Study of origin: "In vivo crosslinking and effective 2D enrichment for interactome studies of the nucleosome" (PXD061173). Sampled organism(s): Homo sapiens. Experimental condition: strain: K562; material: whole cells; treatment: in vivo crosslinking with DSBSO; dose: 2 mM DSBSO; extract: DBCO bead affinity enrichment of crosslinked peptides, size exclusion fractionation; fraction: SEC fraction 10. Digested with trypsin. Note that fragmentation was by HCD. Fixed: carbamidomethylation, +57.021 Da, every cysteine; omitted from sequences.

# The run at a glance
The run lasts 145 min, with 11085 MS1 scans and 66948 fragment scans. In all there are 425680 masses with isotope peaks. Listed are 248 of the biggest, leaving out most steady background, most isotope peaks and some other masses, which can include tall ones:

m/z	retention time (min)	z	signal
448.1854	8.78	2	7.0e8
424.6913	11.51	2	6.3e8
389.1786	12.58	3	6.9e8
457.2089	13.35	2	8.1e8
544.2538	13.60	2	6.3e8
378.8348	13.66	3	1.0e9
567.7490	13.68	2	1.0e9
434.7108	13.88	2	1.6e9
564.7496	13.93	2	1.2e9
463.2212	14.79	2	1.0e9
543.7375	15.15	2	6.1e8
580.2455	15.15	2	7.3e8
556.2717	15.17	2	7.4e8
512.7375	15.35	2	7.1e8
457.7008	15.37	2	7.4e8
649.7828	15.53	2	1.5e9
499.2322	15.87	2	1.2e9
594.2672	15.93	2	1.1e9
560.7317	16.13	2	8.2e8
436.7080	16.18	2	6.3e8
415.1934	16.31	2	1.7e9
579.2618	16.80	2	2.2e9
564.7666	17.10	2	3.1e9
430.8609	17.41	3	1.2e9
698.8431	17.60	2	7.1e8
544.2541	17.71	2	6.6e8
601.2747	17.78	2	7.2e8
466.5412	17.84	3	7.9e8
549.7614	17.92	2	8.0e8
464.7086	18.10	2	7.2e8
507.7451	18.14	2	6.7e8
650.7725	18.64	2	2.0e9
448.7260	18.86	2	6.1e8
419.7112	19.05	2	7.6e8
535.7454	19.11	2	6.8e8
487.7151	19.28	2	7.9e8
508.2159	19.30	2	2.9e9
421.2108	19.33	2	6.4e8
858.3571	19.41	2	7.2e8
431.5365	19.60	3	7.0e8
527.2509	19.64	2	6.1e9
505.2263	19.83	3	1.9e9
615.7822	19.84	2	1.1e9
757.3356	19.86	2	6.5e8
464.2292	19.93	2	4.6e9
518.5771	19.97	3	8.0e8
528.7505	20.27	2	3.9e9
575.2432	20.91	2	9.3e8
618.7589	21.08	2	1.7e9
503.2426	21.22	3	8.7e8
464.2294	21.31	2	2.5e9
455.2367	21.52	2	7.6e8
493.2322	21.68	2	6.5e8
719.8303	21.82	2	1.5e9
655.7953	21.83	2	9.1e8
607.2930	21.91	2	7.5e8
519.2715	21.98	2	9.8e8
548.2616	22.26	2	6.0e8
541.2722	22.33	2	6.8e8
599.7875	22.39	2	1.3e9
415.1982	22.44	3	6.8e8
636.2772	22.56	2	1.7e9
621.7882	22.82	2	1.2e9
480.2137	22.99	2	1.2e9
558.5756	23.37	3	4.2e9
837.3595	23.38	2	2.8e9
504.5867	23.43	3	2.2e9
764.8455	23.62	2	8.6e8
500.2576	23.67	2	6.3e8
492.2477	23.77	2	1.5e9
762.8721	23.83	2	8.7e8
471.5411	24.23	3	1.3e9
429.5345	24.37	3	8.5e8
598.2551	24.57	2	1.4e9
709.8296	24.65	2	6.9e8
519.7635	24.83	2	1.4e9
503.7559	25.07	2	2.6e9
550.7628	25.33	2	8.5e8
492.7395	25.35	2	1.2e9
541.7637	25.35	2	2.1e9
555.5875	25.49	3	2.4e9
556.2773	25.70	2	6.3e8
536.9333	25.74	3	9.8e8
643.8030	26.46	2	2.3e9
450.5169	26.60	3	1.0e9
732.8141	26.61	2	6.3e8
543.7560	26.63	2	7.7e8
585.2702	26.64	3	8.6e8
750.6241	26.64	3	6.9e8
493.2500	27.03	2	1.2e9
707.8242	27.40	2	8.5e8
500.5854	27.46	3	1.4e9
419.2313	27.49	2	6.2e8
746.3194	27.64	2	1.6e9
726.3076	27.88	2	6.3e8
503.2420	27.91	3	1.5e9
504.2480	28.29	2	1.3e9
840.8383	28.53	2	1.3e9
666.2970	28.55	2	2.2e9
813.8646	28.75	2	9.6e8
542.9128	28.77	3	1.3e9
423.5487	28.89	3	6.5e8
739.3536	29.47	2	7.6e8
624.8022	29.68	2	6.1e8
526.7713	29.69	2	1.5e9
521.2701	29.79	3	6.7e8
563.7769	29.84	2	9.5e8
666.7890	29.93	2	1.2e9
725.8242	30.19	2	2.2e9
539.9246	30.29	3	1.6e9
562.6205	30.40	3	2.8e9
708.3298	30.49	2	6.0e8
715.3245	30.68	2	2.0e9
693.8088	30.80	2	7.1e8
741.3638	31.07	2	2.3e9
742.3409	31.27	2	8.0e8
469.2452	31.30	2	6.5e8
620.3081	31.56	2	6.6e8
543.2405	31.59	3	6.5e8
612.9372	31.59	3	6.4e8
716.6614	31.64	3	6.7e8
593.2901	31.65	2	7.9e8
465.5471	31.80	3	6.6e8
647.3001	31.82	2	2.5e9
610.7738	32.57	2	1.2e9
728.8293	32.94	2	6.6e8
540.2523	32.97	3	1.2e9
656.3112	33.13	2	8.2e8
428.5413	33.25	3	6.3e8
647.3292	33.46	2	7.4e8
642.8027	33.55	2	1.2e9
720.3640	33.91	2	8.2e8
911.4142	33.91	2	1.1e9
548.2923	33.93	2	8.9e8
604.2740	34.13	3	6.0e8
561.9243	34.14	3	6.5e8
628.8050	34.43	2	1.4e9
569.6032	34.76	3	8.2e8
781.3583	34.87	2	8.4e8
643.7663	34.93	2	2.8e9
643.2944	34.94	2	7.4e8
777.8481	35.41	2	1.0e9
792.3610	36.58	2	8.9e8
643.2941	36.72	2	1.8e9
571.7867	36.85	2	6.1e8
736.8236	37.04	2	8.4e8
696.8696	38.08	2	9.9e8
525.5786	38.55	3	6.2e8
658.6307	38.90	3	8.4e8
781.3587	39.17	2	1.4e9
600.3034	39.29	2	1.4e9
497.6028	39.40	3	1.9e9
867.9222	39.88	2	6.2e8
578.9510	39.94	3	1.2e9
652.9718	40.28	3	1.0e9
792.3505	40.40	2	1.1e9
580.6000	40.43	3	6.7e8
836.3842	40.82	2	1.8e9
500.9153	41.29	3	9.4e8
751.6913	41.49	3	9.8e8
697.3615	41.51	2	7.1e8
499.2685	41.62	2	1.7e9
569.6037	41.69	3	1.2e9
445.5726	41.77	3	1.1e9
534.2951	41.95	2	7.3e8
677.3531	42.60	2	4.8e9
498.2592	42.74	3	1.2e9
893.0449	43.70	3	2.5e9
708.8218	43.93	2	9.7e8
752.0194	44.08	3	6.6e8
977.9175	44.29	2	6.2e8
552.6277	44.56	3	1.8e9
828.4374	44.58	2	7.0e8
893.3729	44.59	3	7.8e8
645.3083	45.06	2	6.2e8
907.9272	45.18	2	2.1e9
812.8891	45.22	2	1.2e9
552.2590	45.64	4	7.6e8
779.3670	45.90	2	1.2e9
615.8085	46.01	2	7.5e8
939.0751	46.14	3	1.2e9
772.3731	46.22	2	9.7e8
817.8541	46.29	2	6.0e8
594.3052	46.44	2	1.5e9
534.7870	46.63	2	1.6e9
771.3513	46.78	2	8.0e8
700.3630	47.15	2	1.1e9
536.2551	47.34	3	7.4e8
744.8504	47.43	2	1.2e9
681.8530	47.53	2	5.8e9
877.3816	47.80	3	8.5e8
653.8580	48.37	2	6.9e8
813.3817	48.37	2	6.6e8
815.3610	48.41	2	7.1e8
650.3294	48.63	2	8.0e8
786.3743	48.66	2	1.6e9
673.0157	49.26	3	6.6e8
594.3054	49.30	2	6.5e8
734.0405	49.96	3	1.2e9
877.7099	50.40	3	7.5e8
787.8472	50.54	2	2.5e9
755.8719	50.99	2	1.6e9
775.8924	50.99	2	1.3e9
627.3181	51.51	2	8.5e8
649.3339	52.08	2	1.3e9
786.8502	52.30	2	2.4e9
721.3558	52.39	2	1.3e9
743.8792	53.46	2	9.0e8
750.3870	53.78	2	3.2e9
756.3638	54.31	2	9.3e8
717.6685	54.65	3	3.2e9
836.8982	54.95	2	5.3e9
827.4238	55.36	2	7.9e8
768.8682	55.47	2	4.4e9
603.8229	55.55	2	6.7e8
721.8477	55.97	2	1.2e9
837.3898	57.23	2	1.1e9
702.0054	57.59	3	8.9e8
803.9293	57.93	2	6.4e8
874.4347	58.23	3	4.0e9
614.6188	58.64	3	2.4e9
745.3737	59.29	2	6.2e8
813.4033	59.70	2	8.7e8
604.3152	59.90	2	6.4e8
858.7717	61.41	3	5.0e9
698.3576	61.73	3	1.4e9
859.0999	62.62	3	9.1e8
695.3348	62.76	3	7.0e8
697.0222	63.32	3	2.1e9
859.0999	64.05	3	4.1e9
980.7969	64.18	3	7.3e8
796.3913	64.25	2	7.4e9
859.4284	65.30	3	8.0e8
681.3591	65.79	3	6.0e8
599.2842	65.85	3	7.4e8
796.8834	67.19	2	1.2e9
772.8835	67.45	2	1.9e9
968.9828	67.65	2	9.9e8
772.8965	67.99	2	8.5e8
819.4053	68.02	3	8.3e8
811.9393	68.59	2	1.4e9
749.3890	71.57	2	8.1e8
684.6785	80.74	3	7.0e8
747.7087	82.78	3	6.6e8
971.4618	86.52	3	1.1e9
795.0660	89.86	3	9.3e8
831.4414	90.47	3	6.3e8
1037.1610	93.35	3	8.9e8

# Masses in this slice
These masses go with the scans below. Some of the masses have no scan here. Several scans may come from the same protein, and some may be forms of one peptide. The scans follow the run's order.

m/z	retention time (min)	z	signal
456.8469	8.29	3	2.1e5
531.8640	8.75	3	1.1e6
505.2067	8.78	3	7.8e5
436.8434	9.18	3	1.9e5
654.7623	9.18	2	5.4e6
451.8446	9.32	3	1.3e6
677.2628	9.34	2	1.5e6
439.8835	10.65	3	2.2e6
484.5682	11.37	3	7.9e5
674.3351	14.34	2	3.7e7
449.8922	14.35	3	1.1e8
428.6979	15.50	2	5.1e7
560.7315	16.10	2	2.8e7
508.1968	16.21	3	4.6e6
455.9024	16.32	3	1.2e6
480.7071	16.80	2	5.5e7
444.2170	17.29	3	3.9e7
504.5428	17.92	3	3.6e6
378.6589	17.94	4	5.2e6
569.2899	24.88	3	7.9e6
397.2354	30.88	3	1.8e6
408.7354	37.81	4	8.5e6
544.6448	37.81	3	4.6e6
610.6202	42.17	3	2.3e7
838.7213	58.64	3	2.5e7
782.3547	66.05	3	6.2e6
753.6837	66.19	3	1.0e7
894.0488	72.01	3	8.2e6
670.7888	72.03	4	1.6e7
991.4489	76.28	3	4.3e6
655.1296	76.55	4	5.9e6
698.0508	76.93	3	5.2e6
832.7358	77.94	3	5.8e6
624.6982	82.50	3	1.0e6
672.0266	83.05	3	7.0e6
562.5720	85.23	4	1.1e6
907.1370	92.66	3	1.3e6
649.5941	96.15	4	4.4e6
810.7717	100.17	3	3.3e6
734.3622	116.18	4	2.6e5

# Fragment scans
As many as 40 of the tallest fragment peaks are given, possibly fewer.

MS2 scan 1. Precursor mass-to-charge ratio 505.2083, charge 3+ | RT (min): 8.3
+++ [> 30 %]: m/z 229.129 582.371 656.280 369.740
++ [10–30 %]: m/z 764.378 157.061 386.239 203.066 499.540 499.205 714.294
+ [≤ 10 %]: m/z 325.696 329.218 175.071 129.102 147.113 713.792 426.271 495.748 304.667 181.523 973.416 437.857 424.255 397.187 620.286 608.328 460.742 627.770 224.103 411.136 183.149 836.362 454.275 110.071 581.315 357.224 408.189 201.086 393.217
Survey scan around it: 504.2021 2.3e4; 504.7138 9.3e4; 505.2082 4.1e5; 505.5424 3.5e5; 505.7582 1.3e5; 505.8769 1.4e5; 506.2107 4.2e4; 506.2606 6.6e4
Matches: {"SDGGSHHSEAEGSEK": 0.99}
Fragment ions:
  147.113 y1
  620.286 y6
  836.362 y8
  973.416 y9
  627.770 y12++
  656.280 y13++
  437.857 y13+++
  713.792 y14++
  203.066 b2
  129.102 y1-H2O
  175.071 a2
  499.205 prec-H2O+++
  110.071 imm H
  499.540 prec-H2O+++ iso1
  714.294 y14++ iso1

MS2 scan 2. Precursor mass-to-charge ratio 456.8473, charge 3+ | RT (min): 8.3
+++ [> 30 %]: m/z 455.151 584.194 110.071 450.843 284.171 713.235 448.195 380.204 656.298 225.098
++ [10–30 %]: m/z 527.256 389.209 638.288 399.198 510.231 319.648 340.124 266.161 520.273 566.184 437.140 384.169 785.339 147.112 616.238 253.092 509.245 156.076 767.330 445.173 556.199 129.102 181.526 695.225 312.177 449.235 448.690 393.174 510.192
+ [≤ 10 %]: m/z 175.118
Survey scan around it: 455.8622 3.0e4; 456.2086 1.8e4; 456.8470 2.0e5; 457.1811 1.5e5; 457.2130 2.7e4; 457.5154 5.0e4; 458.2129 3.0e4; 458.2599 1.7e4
Matches: {"HSDDEEEQDHK": 0.99}
Fragment ions:
  147.112 y1
  284.171 y2
  399.198 y3
  527.256 y4
  656.298 y5
  785.339 y6
  393.174 y6++
  616.238 y10++
  225.098 b2
  340.124 b3
  455.151 b4
  584.194 b5
  713.235 b6
  129.102 y1-H2O
  266.161 y2-H2O
  509.245 y4-H2O
  510.231 y4-NH3
  638.288 y5-H2O
  319.648 y5-H2O++
  767.330 y6-H2O
  384.169 y6-H2O++
  448.690 y7-H2O++
  437.140 b4-H2O
  566.184 b5-H2O
  695.225 b6-H2O
  556.199 a5
  450.843 prec-H2O+++
  253.092 int(DH)
  510.192 int(EQDH)
  110.071 imm H

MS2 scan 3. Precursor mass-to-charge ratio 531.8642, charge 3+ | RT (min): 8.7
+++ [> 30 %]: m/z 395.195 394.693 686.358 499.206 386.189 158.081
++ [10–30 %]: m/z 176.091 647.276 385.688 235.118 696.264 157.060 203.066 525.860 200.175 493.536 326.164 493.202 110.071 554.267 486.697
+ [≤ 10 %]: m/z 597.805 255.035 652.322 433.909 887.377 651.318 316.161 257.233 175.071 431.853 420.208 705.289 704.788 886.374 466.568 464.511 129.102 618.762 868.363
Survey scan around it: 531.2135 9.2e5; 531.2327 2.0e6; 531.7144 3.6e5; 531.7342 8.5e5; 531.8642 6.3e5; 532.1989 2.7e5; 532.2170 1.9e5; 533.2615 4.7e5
Relative to scan 1, this peptide measures about 79.97 Da heavier. Shared peaks include that scan's b2. Moved by the same mass, divided by the ion's charge: scan 1's y13++ to 696.264, y13+++ to 464.511.
Matches: {"SDGGSHHS[Phospho]EAEGSEK": 0.60, "SDGGS[Phospho]HHSEAEGSEK": 0.25}
Too few site-determining ions to place the modification firmly.
Fragment ions, taking the likeliest candidate:
  420.208 y4
  696.264 y13++
  464.511 y13+++
  203.066 b2
  129.102 y1-H2O
  618.762 y12-H3PO4++
  647.276 y13-H3PO4++
  704.788 y14-H3PO4++
  175.071 a2
  499.206 prec-H3PO4+++
  525.860 prec-H2O+++
  110.071 imm H
  705.289 y14-H3PO4++ iso1

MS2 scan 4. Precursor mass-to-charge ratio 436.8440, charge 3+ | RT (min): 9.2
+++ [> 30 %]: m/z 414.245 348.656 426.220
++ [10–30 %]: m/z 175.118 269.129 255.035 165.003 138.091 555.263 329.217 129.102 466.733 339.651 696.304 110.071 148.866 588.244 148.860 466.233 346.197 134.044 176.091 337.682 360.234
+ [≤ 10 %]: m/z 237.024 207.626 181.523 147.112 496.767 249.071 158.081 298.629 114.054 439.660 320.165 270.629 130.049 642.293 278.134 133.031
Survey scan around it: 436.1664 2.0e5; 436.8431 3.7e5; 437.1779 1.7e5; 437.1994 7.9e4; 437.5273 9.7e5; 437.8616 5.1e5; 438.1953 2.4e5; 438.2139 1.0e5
Matches: {"KRETDDEGEDD": 0.85}
Fragment ions:
  134.044 y1
  249.071 y2
  414.245 b3
  207.626 b3++
  588.244 b10++

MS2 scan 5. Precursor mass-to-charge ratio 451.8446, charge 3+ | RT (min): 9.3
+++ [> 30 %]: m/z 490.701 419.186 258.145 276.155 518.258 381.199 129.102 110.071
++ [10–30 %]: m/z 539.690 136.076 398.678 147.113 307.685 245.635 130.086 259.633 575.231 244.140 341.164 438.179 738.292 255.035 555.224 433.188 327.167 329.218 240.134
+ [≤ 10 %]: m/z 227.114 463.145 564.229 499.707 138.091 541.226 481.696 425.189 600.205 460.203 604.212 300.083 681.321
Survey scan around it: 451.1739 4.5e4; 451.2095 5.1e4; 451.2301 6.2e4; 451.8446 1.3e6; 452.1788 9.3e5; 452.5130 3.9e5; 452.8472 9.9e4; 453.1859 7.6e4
Matches: {"SRHHYDS[Phospho]DEK": 0.99}
Fragment ions:
  147.113 y1
  276.155 y2
  244.140 b2
  381.199 b3
  518.258 b4
  259.633 b4++
  681.321 b5
  341.164 b5++
  398.678 b6++
  539.690 b8++
  604.212 b9++
  129.102 y1-H2O
  130.086 y1-NH3
  258.145 y2-H2O
  460.203 y4-H3PO4
  575.231 y5-H3PO4
  738.292 y6-H3PO4
  438.179 y7-H3PO4++
  227.114 b2-NH3
  433.188 b7-H3PO4++
  490.701 b8-H3PO4++
  555.224 b9-H3PO4++
  419.186 prec-H3PO4+++
  110.071 imm H
  136.076 imm Y

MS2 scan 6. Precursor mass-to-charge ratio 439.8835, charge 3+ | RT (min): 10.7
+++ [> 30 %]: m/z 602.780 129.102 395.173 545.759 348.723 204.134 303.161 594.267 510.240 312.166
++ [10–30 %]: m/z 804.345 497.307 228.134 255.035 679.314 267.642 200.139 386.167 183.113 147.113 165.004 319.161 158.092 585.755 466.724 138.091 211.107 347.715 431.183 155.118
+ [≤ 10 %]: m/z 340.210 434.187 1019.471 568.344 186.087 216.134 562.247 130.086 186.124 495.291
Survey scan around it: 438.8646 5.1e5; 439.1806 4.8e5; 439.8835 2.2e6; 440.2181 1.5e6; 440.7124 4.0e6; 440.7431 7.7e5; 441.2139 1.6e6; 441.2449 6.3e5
Matches: {"INASKNQQDDGK": 0.99}
Fragment ions:
  147.113 y1
  204.134 y2
  319.161 y3
  434.187 y4
  562.247 y5
  804.345 y7
  466.724 y8++
  1019.471 y9
  510.240 y9++
  545.759 y10++
  602.780 y11++
  228.134 b2
  129.102 y1-H2O
  130.086 y1-NH3
  186.124 y2-H2O
  594.267 y11-NH3++
  211.107 b2-NH3
  200.139 a2
  158.092 int(NA-CO)
  186.087 int(NA)
  216.134 int(SK)

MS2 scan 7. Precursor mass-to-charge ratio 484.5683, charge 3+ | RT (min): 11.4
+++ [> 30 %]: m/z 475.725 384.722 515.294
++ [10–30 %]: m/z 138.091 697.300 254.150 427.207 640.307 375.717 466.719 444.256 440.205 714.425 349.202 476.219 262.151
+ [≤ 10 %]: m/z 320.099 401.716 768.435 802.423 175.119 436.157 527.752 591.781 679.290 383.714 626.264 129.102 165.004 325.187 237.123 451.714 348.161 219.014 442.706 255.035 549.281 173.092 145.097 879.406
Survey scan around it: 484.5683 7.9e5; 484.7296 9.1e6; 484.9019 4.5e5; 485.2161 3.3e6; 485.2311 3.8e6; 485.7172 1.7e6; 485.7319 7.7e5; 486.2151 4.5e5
Matches: {"ATPQCQRPHGSGR": 0.90}
Fragment ions:
  175.119 y1
  527.752 y9++
  591.781 y10++
  640.307 y11++
  427.207 y11+++
  173.092 b2
  145.097 a2

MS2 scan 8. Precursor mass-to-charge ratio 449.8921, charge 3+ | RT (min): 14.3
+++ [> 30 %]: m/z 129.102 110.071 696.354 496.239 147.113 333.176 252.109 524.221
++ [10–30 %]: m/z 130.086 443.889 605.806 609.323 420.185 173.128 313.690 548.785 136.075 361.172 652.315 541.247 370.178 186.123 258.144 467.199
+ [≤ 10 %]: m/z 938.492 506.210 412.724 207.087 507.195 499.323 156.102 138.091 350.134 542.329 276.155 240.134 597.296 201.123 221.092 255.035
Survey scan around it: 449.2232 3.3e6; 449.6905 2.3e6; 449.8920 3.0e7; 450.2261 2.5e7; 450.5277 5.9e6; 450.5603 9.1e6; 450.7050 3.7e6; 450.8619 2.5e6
Matches: {"HNGTGGKSIYGEK": 0.99}
Fragment ions:
  147.113 y1
  276.155 y2
  333.176 y3
  496.239 y4
  609.323 y5
  696.354 y6
  938.492 y9
  548.785 y11++
  605.806 y12++
  252.109 b2
  467.199 b5
  524.221 b6
  652.315 b7
  370.178 b8++
  129.102 y1-H2O
  130.086 y1-NH3
  258.144 y2-H2O
  597.296 y12-NH3++
  506.210 b6-H2O
  507.195 b6-NH3
  361.172 b8-H2O++
  443.889 prec-H2O+++
  173.128 int(SI-CO)
  186.123 int(GK)
  201.123 int(SI)
  221.092 int(YG)
  350.134 int(YGE)
  110.071 imm H
  136.075 imm Y

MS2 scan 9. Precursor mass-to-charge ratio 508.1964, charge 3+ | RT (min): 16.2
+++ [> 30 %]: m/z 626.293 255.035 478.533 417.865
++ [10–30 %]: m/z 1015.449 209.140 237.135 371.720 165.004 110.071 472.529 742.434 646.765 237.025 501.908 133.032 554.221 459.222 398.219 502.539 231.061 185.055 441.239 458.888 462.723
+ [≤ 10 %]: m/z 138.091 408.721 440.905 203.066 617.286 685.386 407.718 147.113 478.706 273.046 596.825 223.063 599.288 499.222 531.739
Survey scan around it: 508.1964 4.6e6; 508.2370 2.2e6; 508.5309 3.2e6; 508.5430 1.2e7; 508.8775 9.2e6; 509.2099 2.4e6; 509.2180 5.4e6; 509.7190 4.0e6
Matches: {"DDDDDDEEDVGKR": 0.60}
Fragment ions:
  531.739 y9++
  646.765 y11++
  231.061 b2
  203.066 a2

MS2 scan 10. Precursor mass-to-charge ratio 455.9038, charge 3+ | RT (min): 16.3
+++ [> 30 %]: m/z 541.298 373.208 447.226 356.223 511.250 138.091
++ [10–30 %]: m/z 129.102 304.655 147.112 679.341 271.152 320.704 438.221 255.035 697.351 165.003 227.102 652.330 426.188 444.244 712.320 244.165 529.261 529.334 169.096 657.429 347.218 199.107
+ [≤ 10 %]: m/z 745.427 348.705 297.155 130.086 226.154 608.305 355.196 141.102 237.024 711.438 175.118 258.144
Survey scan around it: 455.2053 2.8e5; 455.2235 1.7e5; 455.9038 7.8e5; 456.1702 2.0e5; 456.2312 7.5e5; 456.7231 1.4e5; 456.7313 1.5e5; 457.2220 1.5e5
Matches: {"EAKEAPAQPAPEK": 0.99}
Fragment ions:
  147.112 y1
  373.208 y3
  444.244 y4
  541.298 y5
  271.152 y5++
  529.261 b5
  697.351 b7
  129.102 y1-H2O
  130.086 y1-NH3
  258.144 y2-H2O
  355.196 y3-H2O
  652.330 y6-NH3
  511.250 b5-H2O
  608.305 b6-H2O
  304.655 b6-H2O++
  679.341 b7-H2O
  141.102 int(AP-CO)
  169.096 int(AP)
  199.107 int(PE-CO)
  227.102 int(PE)
  297.155 int(PAQ)

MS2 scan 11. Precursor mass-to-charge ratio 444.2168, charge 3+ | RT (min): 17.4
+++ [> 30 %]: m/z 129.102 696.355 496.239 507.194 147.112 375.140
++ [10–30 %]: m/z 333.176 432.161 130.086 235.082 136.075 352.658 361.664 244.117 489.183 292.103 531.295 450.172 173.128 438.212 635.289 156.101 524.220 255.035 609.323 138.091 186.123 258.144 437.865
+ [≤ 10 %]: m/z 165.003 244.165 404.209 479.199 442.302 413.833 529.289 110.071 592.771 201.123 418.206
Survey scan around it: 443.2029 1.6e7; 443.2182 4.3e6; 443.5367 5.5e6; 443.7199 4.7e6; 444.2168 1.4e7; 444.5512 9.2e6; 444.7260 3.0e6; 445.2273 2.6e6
Matches: unassigned

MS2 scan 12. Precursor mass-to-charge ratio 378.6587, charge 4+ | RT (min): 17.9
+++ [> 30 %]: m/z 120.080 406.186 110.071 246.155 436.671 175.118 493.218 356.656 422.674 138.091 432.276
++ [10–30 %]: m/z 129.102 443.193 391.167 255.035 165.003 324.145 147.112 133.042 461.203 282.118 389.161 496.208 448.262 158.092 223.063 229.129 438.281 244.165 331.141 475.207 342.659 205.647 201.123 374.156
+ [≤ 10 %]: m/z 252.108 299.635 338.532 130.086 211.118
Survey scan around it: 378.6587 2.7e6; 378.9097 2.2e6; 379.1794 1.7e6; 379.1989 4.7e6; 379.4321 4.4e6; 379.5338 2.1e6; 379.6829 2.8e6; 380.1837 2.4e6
Matches: {"HWHHNCFSCAR": 0.99}
Fragment ions:
  175.118 y1
  246.155 y2
  406.186 y3
  493.218 y4
  324.145 b2
  461.203 b3
  299.635 b4++
  356.656 b5++
  436.671 b6++
  158.092 y1-NH3
  229.129 y2-NH3
  389.161 y3-NH3
  475.207 y4-H2O
  443.193 b3-H2O
  374.156 prec-H2O++++
  252.108 int(HN)
  110.071 imm H
  120.080 imm F
  133.042 imm C(cam)

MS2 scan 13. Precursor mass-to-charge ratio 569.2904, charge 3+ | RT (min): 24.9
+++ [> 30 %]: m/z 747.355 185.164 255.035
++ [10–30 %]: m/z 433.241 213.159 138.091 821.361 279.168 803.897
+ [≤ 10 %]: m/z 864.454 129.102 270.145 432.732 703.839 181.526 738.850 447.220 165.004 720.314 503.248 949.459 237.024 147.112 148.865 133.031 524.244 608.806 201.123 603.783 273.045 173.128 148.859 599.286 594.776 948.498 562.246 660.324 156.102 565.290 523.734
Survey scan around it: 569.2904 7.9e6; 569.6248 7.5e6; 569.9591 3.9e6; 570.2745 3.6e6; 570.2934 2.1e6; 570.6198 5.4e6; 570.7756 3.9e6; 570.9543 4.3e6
Matches: {"VISSIEQKTSADGNEK": 0.99}
Fragment ions:
  147.112 y1
  447.220 y4
  562.246 y5
  720.314 y7
  821.361 y8
  949.459 y9
  603.783 y11++
  660.324 y12++
  703.839 y13++
  747.355 y14++
  803.897 y15++
  213.159 b2
  129.102 y1-H2O
  594.776 y11-H2O++
  185.164 a2
  173.128 int(IS-CO)
  201.123 int(IS)

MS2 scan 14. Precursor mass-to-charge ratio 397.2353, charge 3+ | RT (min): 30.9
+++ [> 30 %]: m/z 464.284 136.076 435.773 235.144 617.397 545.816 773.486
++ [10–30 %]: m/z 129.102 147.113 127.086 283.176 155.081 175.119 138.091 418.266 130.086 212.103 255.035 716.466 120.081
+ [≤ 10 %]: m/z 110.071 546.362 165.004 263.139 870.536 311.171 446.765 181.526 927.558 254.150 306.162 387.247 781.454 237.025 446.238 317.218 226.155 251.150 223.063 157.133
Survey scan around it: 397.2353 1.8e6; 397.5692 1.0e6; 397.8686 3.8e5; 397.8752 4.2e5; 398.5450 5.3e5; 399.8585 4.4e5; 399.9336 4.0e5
Matches: {"VYGPGVAKTGLK": 0.99}
Fragment ions:
  147.113 y1
  317.218 y3
  418.266 y4
  546.362 y5
  617.397 y6
  716.466 y7
  773.486 y8
  387.247 y8++
  870.536 y9
  435.773 y9++
  927.558 y10
  464.284 y10++
  545.816 y11++
  263.139 b2
  129.102 y1-H2O
  130.086 y1-NH3
  235.144 a2
  127.086 int(GP-CO)
  155.081 int(GP)
  212.103 int(GPG)
  254.150 int(PGV)
  311.171 int(GPGV)
  136.076 imm Y

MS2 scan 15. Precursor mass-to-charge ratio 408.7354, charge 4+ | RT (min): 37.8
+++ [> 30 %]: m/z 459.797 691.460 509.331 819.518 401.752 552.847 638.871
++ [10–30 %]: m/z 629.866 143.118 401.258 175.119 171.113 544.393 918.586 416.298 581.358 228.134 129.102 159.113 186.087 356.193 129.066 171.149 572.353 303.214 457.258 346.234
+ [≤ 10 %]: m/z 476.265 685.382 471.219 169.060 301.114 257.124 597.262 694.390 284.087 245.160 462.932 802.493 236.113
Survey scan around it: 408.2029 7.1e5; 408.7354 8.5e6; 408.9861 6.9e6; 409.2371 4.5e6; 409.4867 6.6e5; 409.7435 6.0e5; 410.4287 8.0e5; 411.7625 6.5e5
Matches: {"VAGQDGSVVQFKIKR": 0.99}
Fragment ions:
  175.119 y1
  303.214 y2
  416.298 y3
  544.393 y4
  691.460 y5
  346.234 y5++
  819.518 y6
  918.586 y7
  459.797 y7++
  509.331 y8++
  552.847 y9++
  581.358 y10++
  638.871 y11++
  171.113 b2
  228.134 b3
  356.193 b4
  471.219 b5
  802.493 y6-NH3
  401.752 y6-NH3++
  572.353 y10-H2O++
  629.866 y11-H2O++
  694.390 y12-NH3++
  597.262 b7-H2O
  143.118 a2
  129.066 int(AG)
  186.087 int(GQ)
  257.124 int(AGQ)
  301.114 int(GQD)

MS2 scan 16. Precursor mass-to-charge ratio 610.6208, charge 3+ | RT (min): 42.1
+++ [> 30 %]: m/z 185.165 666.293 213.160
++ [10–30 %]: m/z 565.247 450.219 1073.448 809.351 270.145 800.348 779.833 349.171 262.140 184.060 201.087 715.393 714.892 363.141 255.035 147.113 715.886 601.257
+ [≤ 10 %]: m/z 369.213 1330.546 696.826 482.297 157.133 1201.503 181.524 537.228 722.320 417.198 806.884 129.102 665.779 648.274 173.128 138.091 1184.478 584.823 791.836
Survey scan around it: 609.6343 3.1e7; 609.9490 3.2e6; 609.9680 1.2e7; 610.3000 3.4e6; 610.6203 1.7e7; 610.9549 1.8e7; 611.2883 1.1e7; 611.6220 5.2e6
Matches: {"VISSIEQKT[Phospho]MADGNEK": 0.50}
Fragment ions:
  147.113 y1
  1073.448 y9
  537.228 y9++
  1201.503 y10
  601.257 y10++
  1330.546 y11
  665.779 y11++
  722.320 y12++
  809.351 y14++
  213.160 b2
  129.102 y1-H2O
  1184.478 y10-NH3
  800.348 y14-H2O++
  369.213 b4-H2O
  482.297 b5-H2O
  185.165 a2

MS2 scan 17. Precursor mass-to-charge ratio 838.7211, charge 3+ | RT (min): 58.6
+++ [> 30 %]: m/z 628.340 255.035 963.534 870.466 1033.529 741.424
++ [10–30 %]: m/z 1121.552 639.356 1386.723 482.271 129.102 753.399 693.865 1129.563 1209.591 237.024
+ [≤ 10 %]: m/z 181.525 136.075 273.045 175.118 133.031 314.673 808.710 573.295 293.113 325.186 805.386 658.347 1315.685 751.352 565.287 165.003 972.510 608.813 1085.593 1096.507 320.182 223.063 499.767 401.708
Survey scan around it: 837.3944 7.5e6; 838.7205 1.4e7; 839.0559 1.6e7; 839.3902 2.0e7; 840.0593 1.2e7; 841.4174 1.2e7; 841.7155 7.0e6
Matches: no peptide assigned

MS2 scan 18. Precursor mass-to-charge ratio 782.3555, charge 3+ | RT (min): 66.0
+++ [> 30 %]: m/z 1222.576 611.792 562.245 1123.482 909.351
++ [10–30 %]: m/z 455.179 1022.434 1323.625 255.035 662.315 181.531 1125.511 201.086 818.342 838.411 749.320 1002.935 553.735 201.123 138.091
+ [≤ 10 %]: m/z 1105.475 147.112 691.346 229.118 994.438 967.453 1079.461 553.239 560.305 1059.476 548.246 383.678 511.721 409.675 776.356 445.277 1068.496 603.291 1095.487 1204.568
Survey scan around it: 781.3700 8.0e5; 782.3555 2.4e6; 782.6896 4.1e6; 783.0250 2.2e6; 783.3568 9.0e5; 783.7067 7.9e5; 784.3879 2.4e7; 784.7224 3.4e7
Matches: {"ERFDSNCITPGTEFMDNLAK": 0.99}
Fragment ions:
  147.112 y1
  445.277 y4
  560.305 y5
  691.346 y6
  838.411 y7
  967.453 y8
  1068.496 y9
  1222.576 y11
  611.792 y11++
  1323.625 y12
  662.315 y12++
  548.246 b4
  749.320 b6
  909.351 b7
  455.179 b7++
  1022.434 b8
  511.721 b8++
  1123.482 b9
  562.245 b9++
  201.123 y2-NH3
  1204.568 y11-H2O
  1105.475 b9-H2O
  553.239 b9-H2O++
  553.735 b9-NH3++
  994.438 a8
  1095.487 a9
  776.356 prec-H2O+++

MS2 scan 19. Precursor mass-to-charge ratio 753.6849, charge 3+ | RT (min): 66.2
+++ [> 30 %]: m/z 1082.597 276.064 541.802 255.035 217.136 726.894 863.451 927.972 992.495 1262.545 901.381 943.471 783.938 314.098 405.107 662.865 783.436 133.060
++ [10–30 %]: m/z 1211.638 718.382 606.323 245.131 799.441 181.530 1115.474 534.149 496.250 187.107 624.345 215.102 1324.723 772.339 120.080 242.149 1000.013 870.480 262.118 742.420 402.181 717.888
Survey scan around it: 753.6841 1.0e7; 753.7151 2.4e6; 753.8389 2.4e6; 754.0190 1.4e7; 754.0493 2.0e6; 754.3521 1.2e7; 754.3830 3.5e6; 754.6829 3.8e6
Matches: {"DCEECIQLEPTFIKGYTR": 0.99}
Fragment ions:
  496.250 y4
  624.345 y5
  1082.597 y9
  541.802 y9++
  1211.638 y10
  606.323 y10++
  1324.723 y11
  662.865 y11++
  726.894 y12++
  783.436 y13++
  863.451 y14++
  927.972 y15++
  992.495 y16++
  276.064 b2
  405.107 b3
  534.149 b4
  717.888 y12-H2O++
  718.382 y12-NH3++
  242.149 int(IQ)
  402.181 int(CIQ)
  120.080 imm F
  783.938 y13++ iso1

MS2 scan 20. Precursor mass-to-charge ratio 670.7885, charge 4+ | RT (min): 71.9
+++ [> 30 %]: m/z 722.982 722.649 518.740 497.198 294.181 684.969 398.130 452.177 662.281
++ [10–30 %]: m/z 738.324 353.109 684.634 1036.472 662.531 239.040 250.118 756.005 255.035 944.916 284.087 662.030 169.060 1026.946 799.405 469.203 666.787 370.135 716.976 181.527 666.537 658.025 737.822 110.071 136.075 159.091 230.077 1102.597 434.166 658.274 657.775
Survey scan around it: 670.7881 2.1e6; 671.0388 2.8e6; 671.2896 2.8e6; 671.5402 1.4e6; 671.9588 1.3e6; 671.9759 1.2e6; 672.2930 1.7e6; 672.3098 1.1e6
Matches: {"EGDNVNYDWIHWDPEHSYEFK": 0.90}
Fragment ions:
  294.181 y2
  1036.472 y8
  518.740 y8++
  737.822 y11++
  944.916 y14++
  684.634 y15+++
  722.649 y16+++
  169.060 b2-H2O
  284.087 b3-H2O
  398.130 b4-H2O
  497.198 b5-H2O
  666.537 prec-NH3++++
  230.077 int(DN)
  110.071 imm H
  136.075 imm Y
  159.091 imm W
  666.787 prec-NH3++++ iso1
  684.969 y15+++ iso1
  722.982 y16+++ iso1

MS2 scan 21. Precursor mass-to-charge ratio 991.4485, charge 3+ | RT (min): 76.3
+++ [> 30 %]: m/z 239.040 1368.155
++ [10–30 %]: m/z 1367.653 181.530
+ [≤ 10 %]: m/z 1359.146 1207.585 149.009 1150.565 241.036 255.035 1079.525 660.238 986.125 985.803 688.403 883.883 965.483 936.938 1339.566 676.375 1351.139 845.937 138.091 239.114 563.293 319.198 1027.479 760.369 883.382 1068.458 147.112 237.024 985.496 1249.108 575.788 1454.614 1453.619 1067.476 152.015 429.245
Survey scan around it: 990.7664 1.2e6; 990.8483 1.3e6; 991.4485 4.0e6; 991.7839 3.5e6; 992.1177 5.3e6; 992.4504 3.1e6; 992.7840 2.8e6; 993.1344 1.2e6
Matches: {"HTGPGILSMANAGPNTNGSQFFICT[Phospho]AKT": 0.85}
Fragment ions:
  319.198 y3
  660.238 y5
  1067.476 y8
  1339.566 y11
  1453.619 y12
  883.382 y15++
  239.114 b2
  563.293 b6
  676.375 b7
  965.483 b10
  1079.525 b11
  1150.565 b12
  575.788 b12++
  1207.585 b13
  760.369 b16++
  883.883 y15++ iso1
  1454.614 y12 iso1

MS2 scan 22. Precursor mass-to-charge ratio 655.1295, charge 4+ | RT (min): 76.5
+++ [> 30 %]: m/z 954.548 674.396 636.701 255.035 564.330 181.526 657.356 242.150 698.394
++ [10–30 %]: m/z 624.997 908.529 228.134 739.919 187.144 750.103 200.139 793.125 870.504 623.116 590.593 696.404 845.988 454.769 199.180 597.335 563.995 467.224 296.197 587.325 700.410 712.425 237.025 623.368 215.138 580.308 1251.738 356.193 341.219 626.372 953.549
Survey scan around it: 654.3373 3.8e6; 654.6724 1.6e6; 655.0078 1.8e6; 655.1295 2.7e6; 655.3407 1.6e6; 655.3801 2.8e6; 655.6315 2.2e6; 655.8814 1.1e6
Matches: {"GALQNIIPASTGAAKAVGKVIPELNGK": 0.90}
Fragment ions:
  657.356 y6
  870.504 y18++
  954.548 y20++
  636.701 y20+++
  674.396 y21+++
  750.103 y23+++
  623.116 y25++++
  242.150 b3
  597.335 b6
  467.224 b5-NH3
  580.308 b6-NH3
  200.139 int(AK)
  228.134 int(NI)
  341.219 int(NII)
  356.193 int(LQN)
  623.368 y25++++ iso1

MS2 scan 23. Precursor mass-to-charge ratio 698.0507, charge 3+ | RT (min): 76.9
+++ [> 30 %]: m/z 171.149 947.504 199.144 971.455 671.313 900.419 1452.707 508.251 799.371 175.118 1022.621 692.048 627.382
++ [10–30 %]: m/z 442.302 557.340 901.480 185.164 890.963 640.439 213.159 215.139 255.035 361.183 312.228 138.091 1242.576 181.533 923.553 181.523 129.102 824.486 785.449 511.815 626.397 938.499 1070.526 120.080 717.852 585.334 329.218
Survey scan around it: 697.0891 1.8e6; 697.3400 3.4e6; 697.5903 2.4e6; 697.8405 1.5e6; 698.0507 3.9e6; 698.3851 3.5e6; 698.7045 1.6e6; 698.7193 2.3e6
Matches: {"VVLSKLPIGDVATQYFADR": 0.99}
Fragment ions:
  175.118 y1
  361.183 y3
  508.251 y4
  671.313 y5
  799.371 y6
  900.419 y7
  971.455 y8
  1070.526 y9
  1242.576 y11
  1452.707 y13
  890.963 y16++
  947.504 y17++
  199.144 b2
  312.228 b3
  640.439 b6
  1022.621 b10
  511.815 b10++
  717.852 y13-H2O++
  938.499 y17-H2O++
  171.149 a2
  692.048 prec-H2O+++
  185.164 int(VL-CO)
  213.159 int(VL)
  329.218 int(LSK)
  442.302 int(LSKL)
  120.080 imm F

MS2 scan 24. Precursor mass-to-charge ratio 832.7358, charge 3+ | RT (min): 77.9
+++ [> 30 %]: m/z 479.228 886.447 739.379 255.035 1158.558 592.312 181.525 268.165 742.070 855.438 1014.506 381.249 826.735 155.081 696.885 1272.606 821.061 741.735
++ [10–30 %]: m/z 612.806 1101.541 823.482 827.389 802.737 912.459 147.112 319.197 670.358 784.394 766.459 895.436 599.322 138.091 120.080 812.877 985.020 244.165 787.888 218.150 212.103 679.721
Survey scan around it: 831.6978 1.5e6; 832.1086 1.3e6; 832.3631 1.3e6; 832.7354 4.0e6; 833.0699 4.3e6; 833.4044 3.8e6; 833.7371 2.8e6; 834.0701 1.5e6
Matches: {"PGILSMANAGPNTNGSQFFICTAK": 0.99}
Fragment ions:
  147.112 y1
  218.150 y2
  319.197 y3
  479.228 y4
  592.312 y5
  739.379 y6
  886.447 y7
  1014.506 y8
  1101.541 y9
  1158.558 y10
  1272.606 y11
  155.081 b2
  268.165 b3
  381.249 b4
  599.322 b6
  670.358 b7
  784.394 b8
  855.438 b9
  912.459 b10
  812.877 y15-NH3++
  895.436 b10-NH3
  826.735 prec-H2O+++
  212.103 int(PN)
  120.080 imm F

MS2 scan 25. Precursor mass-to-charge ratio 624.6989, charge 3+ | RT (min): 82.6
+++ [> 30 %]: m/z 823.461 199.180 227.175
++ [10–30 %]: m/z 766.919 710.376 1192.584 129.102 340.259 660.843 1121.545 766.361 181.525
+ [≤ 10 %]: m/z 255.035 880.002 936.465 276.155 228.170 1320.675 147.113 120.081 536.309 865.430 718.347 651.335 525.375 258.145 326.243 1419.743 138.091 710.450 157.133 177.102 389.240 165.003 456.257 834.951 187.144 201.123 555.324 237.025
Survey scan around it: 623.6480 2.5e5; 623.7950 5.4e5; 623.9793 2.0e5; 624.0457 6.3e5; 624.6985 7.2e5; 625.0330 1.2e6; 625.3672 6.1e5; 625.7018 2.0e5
Matches: {"IILLVKAGQAVDDFIEK": 0.99}
Fragment ions:
  147.113 y1
  276.155 y2
  389.240 y3
  536.309 y4
  651.335 y5
  766.361 y6
  865.430 y7
  936.465 y8
  1121.545 y10
  1192.584 y11
  1320.675 y12
  660.843 y12++
  1419.743 y13
  710.376 y13++
  766.919 y14++
  823.461 y15++
  880.002 y16++
  227.175 b2
  340.259 b3
  129.102 y1-H2O
  258.145 y2-H2O
  199.180 a2
  228.170 int(VK)
  326.243 int(LLV)
  120.081 imm F

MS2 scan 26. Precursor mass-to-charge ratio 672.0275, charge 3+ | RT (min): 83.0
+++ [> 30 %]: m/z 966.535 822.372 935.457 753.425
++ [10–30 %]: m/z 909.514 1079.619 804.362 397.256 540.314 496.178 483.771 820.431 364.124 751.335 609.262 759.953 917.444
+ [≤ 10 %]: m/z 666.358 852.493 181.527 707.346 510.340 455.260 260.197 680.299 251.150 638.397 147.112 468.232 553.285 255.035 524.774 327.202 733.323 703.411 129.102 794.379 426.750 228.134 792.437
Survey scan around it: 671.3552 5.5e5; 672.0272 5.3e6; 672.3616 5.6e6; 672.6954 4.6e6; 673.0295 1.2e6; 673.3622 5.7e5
Matches: no reliable match

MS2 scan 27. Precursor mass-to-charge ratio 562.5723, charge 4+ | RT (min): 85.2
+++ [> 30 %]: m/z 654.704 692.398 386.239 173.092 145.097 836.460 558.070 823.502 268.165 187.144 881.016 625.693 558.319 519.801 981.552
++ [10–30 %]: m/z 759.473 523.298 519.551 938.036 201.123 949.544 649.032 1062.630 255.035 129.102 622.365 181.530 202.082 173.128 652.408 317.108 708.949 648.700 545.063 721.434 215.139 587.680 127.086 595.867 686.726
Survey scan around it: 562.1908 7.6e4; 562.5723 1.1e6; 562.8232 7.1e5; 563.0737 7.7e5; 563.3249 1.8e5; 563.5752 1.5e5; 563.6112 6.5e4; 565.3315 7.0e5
Matches: {"ATISNDGATILKLLDVVHPAAK": 0.99}
Fragment ions:
  145.097 y3++
  386.239 y4
  523.298 y5
  622.365 y6
  721.434 y7
  836.460 y8
  949.544 y9
  1062.630 y10
  595.867 y11++
  652.408 y12++
  708.949 y13++
  759.473 y14++
  823.502 y16++
  881.016 y17++
  587.680 y17+++
  938.036 y18++
  625.693 y18+++
  981.552 y19++
  654.704 y19+++
  692.398 y20+++
  519.551 y20++++
  173.092 b2
  129.102 y1-H2O
  201.123 y2-NH3
  268.165 b3-H2O
  558.070 prec-H2O++++
  558.319 prec-NH3++++
  187.144 int(TI-CO)
  202.082 int(SN)
  215.139 int(TI)
  317.108 int(SND)
  519.801 y20++++ iso1

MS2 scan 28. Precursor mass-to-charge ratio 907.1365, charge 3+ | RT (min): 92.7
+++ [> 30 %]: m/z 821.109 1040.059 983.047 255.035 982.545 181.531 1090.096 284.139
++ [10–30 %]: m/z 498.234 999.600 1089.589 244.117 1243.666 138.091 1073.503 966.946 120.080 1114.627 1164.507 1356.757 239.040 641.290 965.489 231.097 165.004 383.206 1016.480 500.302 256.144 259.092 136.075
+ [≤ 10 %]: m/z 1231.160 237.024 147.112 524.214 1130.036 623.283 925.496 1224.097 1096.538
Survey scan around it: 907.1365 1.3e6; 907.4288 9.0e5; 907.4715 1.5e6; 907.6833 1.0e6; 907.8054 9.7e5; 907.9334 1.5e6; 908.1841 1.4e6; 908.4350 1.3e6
Matches: {"EEPWVDPNSPVLLEDPVLCALAKK": 0.90}
Fragment ions:
  147.112 y1
  999.600 y9
  500.302 y9++
  1114.627 y10
  1243.666 y11
  1356.757 y12
  982.545 y18++
  1040.059 y19++
  1089.589 y20++
  1231.160 y22++
  821.109 y22+++
  259.092 b2
  641.290 b5
  524.214 b4-H2O
  623.283 b5-H2O
  231.097 a2
  383.206 int(PWV)
  498.234 int(PWVD)
  983.047 y18++ iso1
  1090.096 y20++ iso1

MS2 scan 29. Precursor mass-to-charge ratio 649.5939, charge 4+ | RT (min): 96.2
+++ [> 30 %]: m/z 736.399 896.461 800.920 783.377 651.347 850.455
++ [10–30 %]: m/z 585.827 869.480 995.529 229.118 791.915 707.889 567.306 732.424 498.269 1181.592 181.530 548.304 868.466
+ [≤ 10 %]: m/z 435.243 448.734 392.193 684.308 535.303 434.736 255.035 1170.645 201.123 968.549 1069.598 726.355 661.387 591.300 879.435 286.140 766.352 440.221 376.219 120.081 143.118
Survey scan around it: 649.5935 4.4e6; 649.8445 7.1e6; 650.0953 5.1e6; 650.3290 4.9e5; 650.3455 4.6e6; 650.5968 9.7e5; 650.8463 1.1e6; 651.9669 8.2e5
Matches: {"VIHDNFGIVEGLMTTVHAITATQK": 0.99}
Fragment ions:
  376.219 y3
  548.304 y5
  661.387 y6
  732.424 y7
  869.480 y8
  435.243 y8++
  968.549 y9
  1069.598 y10
  535.303 y10++
  1170.645 y11
  585.827 y11++
  651.347 y12++
  707.889 y13++
  736.399 y14++
  800.920 y15++
  850.455 y16++
  567.306 y16+++
  726.355 b6
  783.377 b7
  392.193 b7++
  896.461 b8
  448.734 b8++
  995.529 b9
  498.269 b9++
  1181.592 b11
  591.300 b11++
  791.915 y15-H2O++
  766.352 b7-NH3
  879.435 b8-NH3
  440.221 b8-NH3++
  868.466 a8
  201.123 int(TV)
  229.118 int(VE)
  286.140 int(VEG)
  120.081 imm F

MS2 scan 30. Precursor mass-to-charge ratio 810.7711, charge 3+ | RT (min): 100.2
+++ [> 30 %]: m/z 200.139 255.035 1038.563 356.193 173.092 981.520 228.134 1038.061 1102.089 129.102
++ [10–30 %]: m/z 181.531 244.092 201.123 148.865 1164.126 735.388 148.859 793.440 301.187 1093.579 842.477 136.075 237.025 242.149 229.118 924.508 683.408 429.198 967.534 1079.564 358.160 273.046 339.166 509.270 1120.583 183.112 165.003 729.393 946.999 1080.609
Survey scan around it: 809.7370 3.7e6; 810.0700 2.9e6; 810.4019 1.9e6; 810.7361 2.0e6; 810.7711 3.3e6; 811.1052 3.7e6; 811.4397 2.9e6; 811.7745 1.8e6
Matches: {"NLQLDYVDLYLIHFPVSVKPG": 0.90}
Fragment ions:
  173.092 y2
  301.187 y3
  683.408 y7
  967.534 y9
  1080.609 y10
  842.477 y15++
  981.520 y17++
  1038.061 y18++
  1102.089 y19++
  228.134 b2
  356.193 b3
  1093.579 y19-NH3++
  339.166 b3-NH3
  200.139 a2
  201.123 int(LD-CO)
  229.118 int(LD)
  242.149 int(LQ)
  136.075 imm Y
  1038.563 y18++ iso1

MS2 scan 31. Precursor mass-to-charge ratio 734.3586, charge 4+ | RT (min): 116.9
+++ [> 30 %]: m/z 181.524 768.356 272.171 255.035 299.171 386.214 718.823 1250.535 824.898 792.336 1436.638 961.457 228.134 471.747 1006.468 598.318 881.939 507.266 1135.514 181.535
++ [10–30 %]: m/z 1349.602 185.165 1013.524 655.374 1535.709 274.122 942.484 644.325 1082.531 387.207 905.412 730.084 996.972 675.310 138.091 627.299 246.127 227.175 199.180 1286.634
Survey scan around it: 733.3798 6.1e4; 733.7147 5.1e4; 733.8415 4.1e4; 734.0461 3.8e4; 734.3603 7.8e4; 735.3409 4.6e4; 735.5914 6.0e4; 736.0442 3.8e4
Matches: no peptide assigned

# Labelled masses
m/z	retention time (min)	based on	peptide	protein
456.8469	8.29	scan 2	HSDDEEEQDHK	LEO1
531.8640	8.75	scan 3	SDGGSHHS[Phospho]EAEGSEK (site uncertain)	LEO1
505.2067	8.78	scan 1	SDGGSHHSEAEGSEK	LEO1
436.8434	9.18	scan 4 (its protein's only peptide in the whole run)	KRETDDEGEDD	ANP32B (rests on one peptide)
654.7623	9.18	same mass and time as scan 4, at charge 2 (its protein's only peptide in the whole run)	KRETDDEGEDD	ANP32B (rests on one peptide)
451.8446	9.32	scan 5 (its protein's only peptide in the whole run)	SRHHYDS[Phospho]DEK	DDX50 (rests on one peptide)
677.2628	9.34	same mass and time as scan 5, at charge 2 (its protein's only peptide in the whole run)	SRHHYDS[Phospho]DEK	DDX50 (rests on one peptide)
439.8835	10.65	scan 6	INASKNQQDDGK	HNRNPDL
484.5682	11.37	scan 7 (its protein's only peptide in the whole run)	ATPQCQRPHGSGR	ARHGAP6 (rests on one peptide)
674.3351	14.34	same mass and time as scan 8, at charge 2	HNGTGGKSIYGEK	PPIA
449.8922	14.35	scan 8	HNGTGGKSIYGEK	PPIA
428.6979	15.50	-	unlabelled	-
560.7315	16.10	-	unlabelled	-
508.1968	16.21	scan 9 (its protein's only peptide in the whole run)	DDDDDDEEDVGKR (uncertain)	MAK16, if the peptide is right (rests on one peptide)
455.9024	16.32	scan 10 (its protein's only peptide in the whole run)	EAKEAPAQPAPEK	SF3A2 (rests on one peptide)
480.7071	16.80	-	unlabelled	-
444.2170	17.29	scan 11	unlabelled	-
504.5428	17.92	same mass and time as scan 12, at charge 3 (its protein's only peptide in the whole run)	HWHHNCFSCAR	FHL3 (rests on one peptide)
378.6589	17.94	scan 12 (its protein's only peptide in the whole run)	HWHHNCFSCAR	FHL3 (rests on one peptide)
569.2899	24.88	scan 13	VISSIEQKTSADGNEK	YWHAG
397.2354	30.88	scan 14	VYGPGVAKTGLK	FLNA
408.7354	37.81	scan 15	VAGQDGSVVQFKIKR	SUMO2 (or a close relative)
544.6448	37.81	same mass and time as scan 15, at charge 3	VAGQDGSVVQFKIKR	SUMO2 (or a close relative)
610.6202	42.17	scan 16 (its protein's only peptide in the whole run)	VISSIEQKT[Phospho]MADGNEK (uncertain)	YWHAH, if the peptide is right (rests on one peptide)
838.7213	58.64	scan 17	unlabelled	-
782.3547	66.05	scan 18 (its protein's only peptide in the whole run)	ERFDSNCITPGTEFMDNLAK	XRN2 (rests on one peptide)
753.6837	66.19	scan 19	DCEECIQLEPTFIKGYTR	STIP1
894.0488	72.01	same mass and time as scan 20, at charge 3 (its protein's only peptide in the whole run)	EGDNVNYDWIHWDPEHSYEFK	GBE1 (rests on one peptide)
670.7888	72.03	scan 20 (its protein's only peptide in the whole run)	EGDNVNYDWIHWDPEHSYEFK	GBE1 (rests on one peptide)
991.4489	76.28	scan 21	HTGPGILSMANAGPNTNGSQFFICT[Phospho]AKT	PPIA
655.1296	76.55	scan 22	GALQNIIPASTGAAKAVGKVIPELNGK	GAPDH
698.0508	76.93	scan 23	VVLSKLPIGDVATQYFADR	CCT7
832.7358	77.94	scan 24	PGILSMANAGPNTNGSQFFICTAK	PPIA
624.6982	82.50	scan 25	IILLVKAGQAVDDFIEK	PGD
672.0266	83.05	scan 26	unlabelled	-
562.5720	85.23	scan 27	ATISNDGATILKLLDVVHPAAK	CCT7
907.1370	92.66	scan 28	EEPWVDPNSPVLLEDPVLCALAKK	AKR1C1 (or a close relative)
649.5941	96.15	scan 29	VIHDNFGIVEGLMTTVHAITATQK	GAPDH
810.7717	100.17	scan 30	NLQLDYVDLYLIHFPVSVKPG	AKR1C1 (or a close relative)
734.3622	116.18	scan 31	unlabelled	-

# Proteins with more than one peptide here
- Scans 1, 2 and 3: 2 peptides of RNA polymerase-associated protein LEO1 (LEO1, Q8WVC0). These scans cover residues 123-137 and 260-270 of its 666 residues.
- Scans 8, 21 and 24: 3 peptides of Peptidyl-prolyl cis-trans isomerase A (PPIA, P62937). These scans cover residues 70-82 and 92-119 of its 165 residues.
- Scans 22 and 29: 2 peptides of Glyceraldehyde-3-phosphate dehydrogenase (GAPDH, P04406). These scans cover residues 163-186 and 201-227 of its 335 residues.
- Scans 23 and 27: 2 peptides of T-complex protein 1 subunit eta (CCT7, Q99832). These scans cover residues 56-77 and 288-306 of its 543 residues.
- Scans 28 and 30: 2 peptides of Aldo-keto reductase family 1 member C1 (AKR1C1, Q04828). These scans cover residues 105-125 and 224-247 of its 323 residues. Each could also come from a close relative.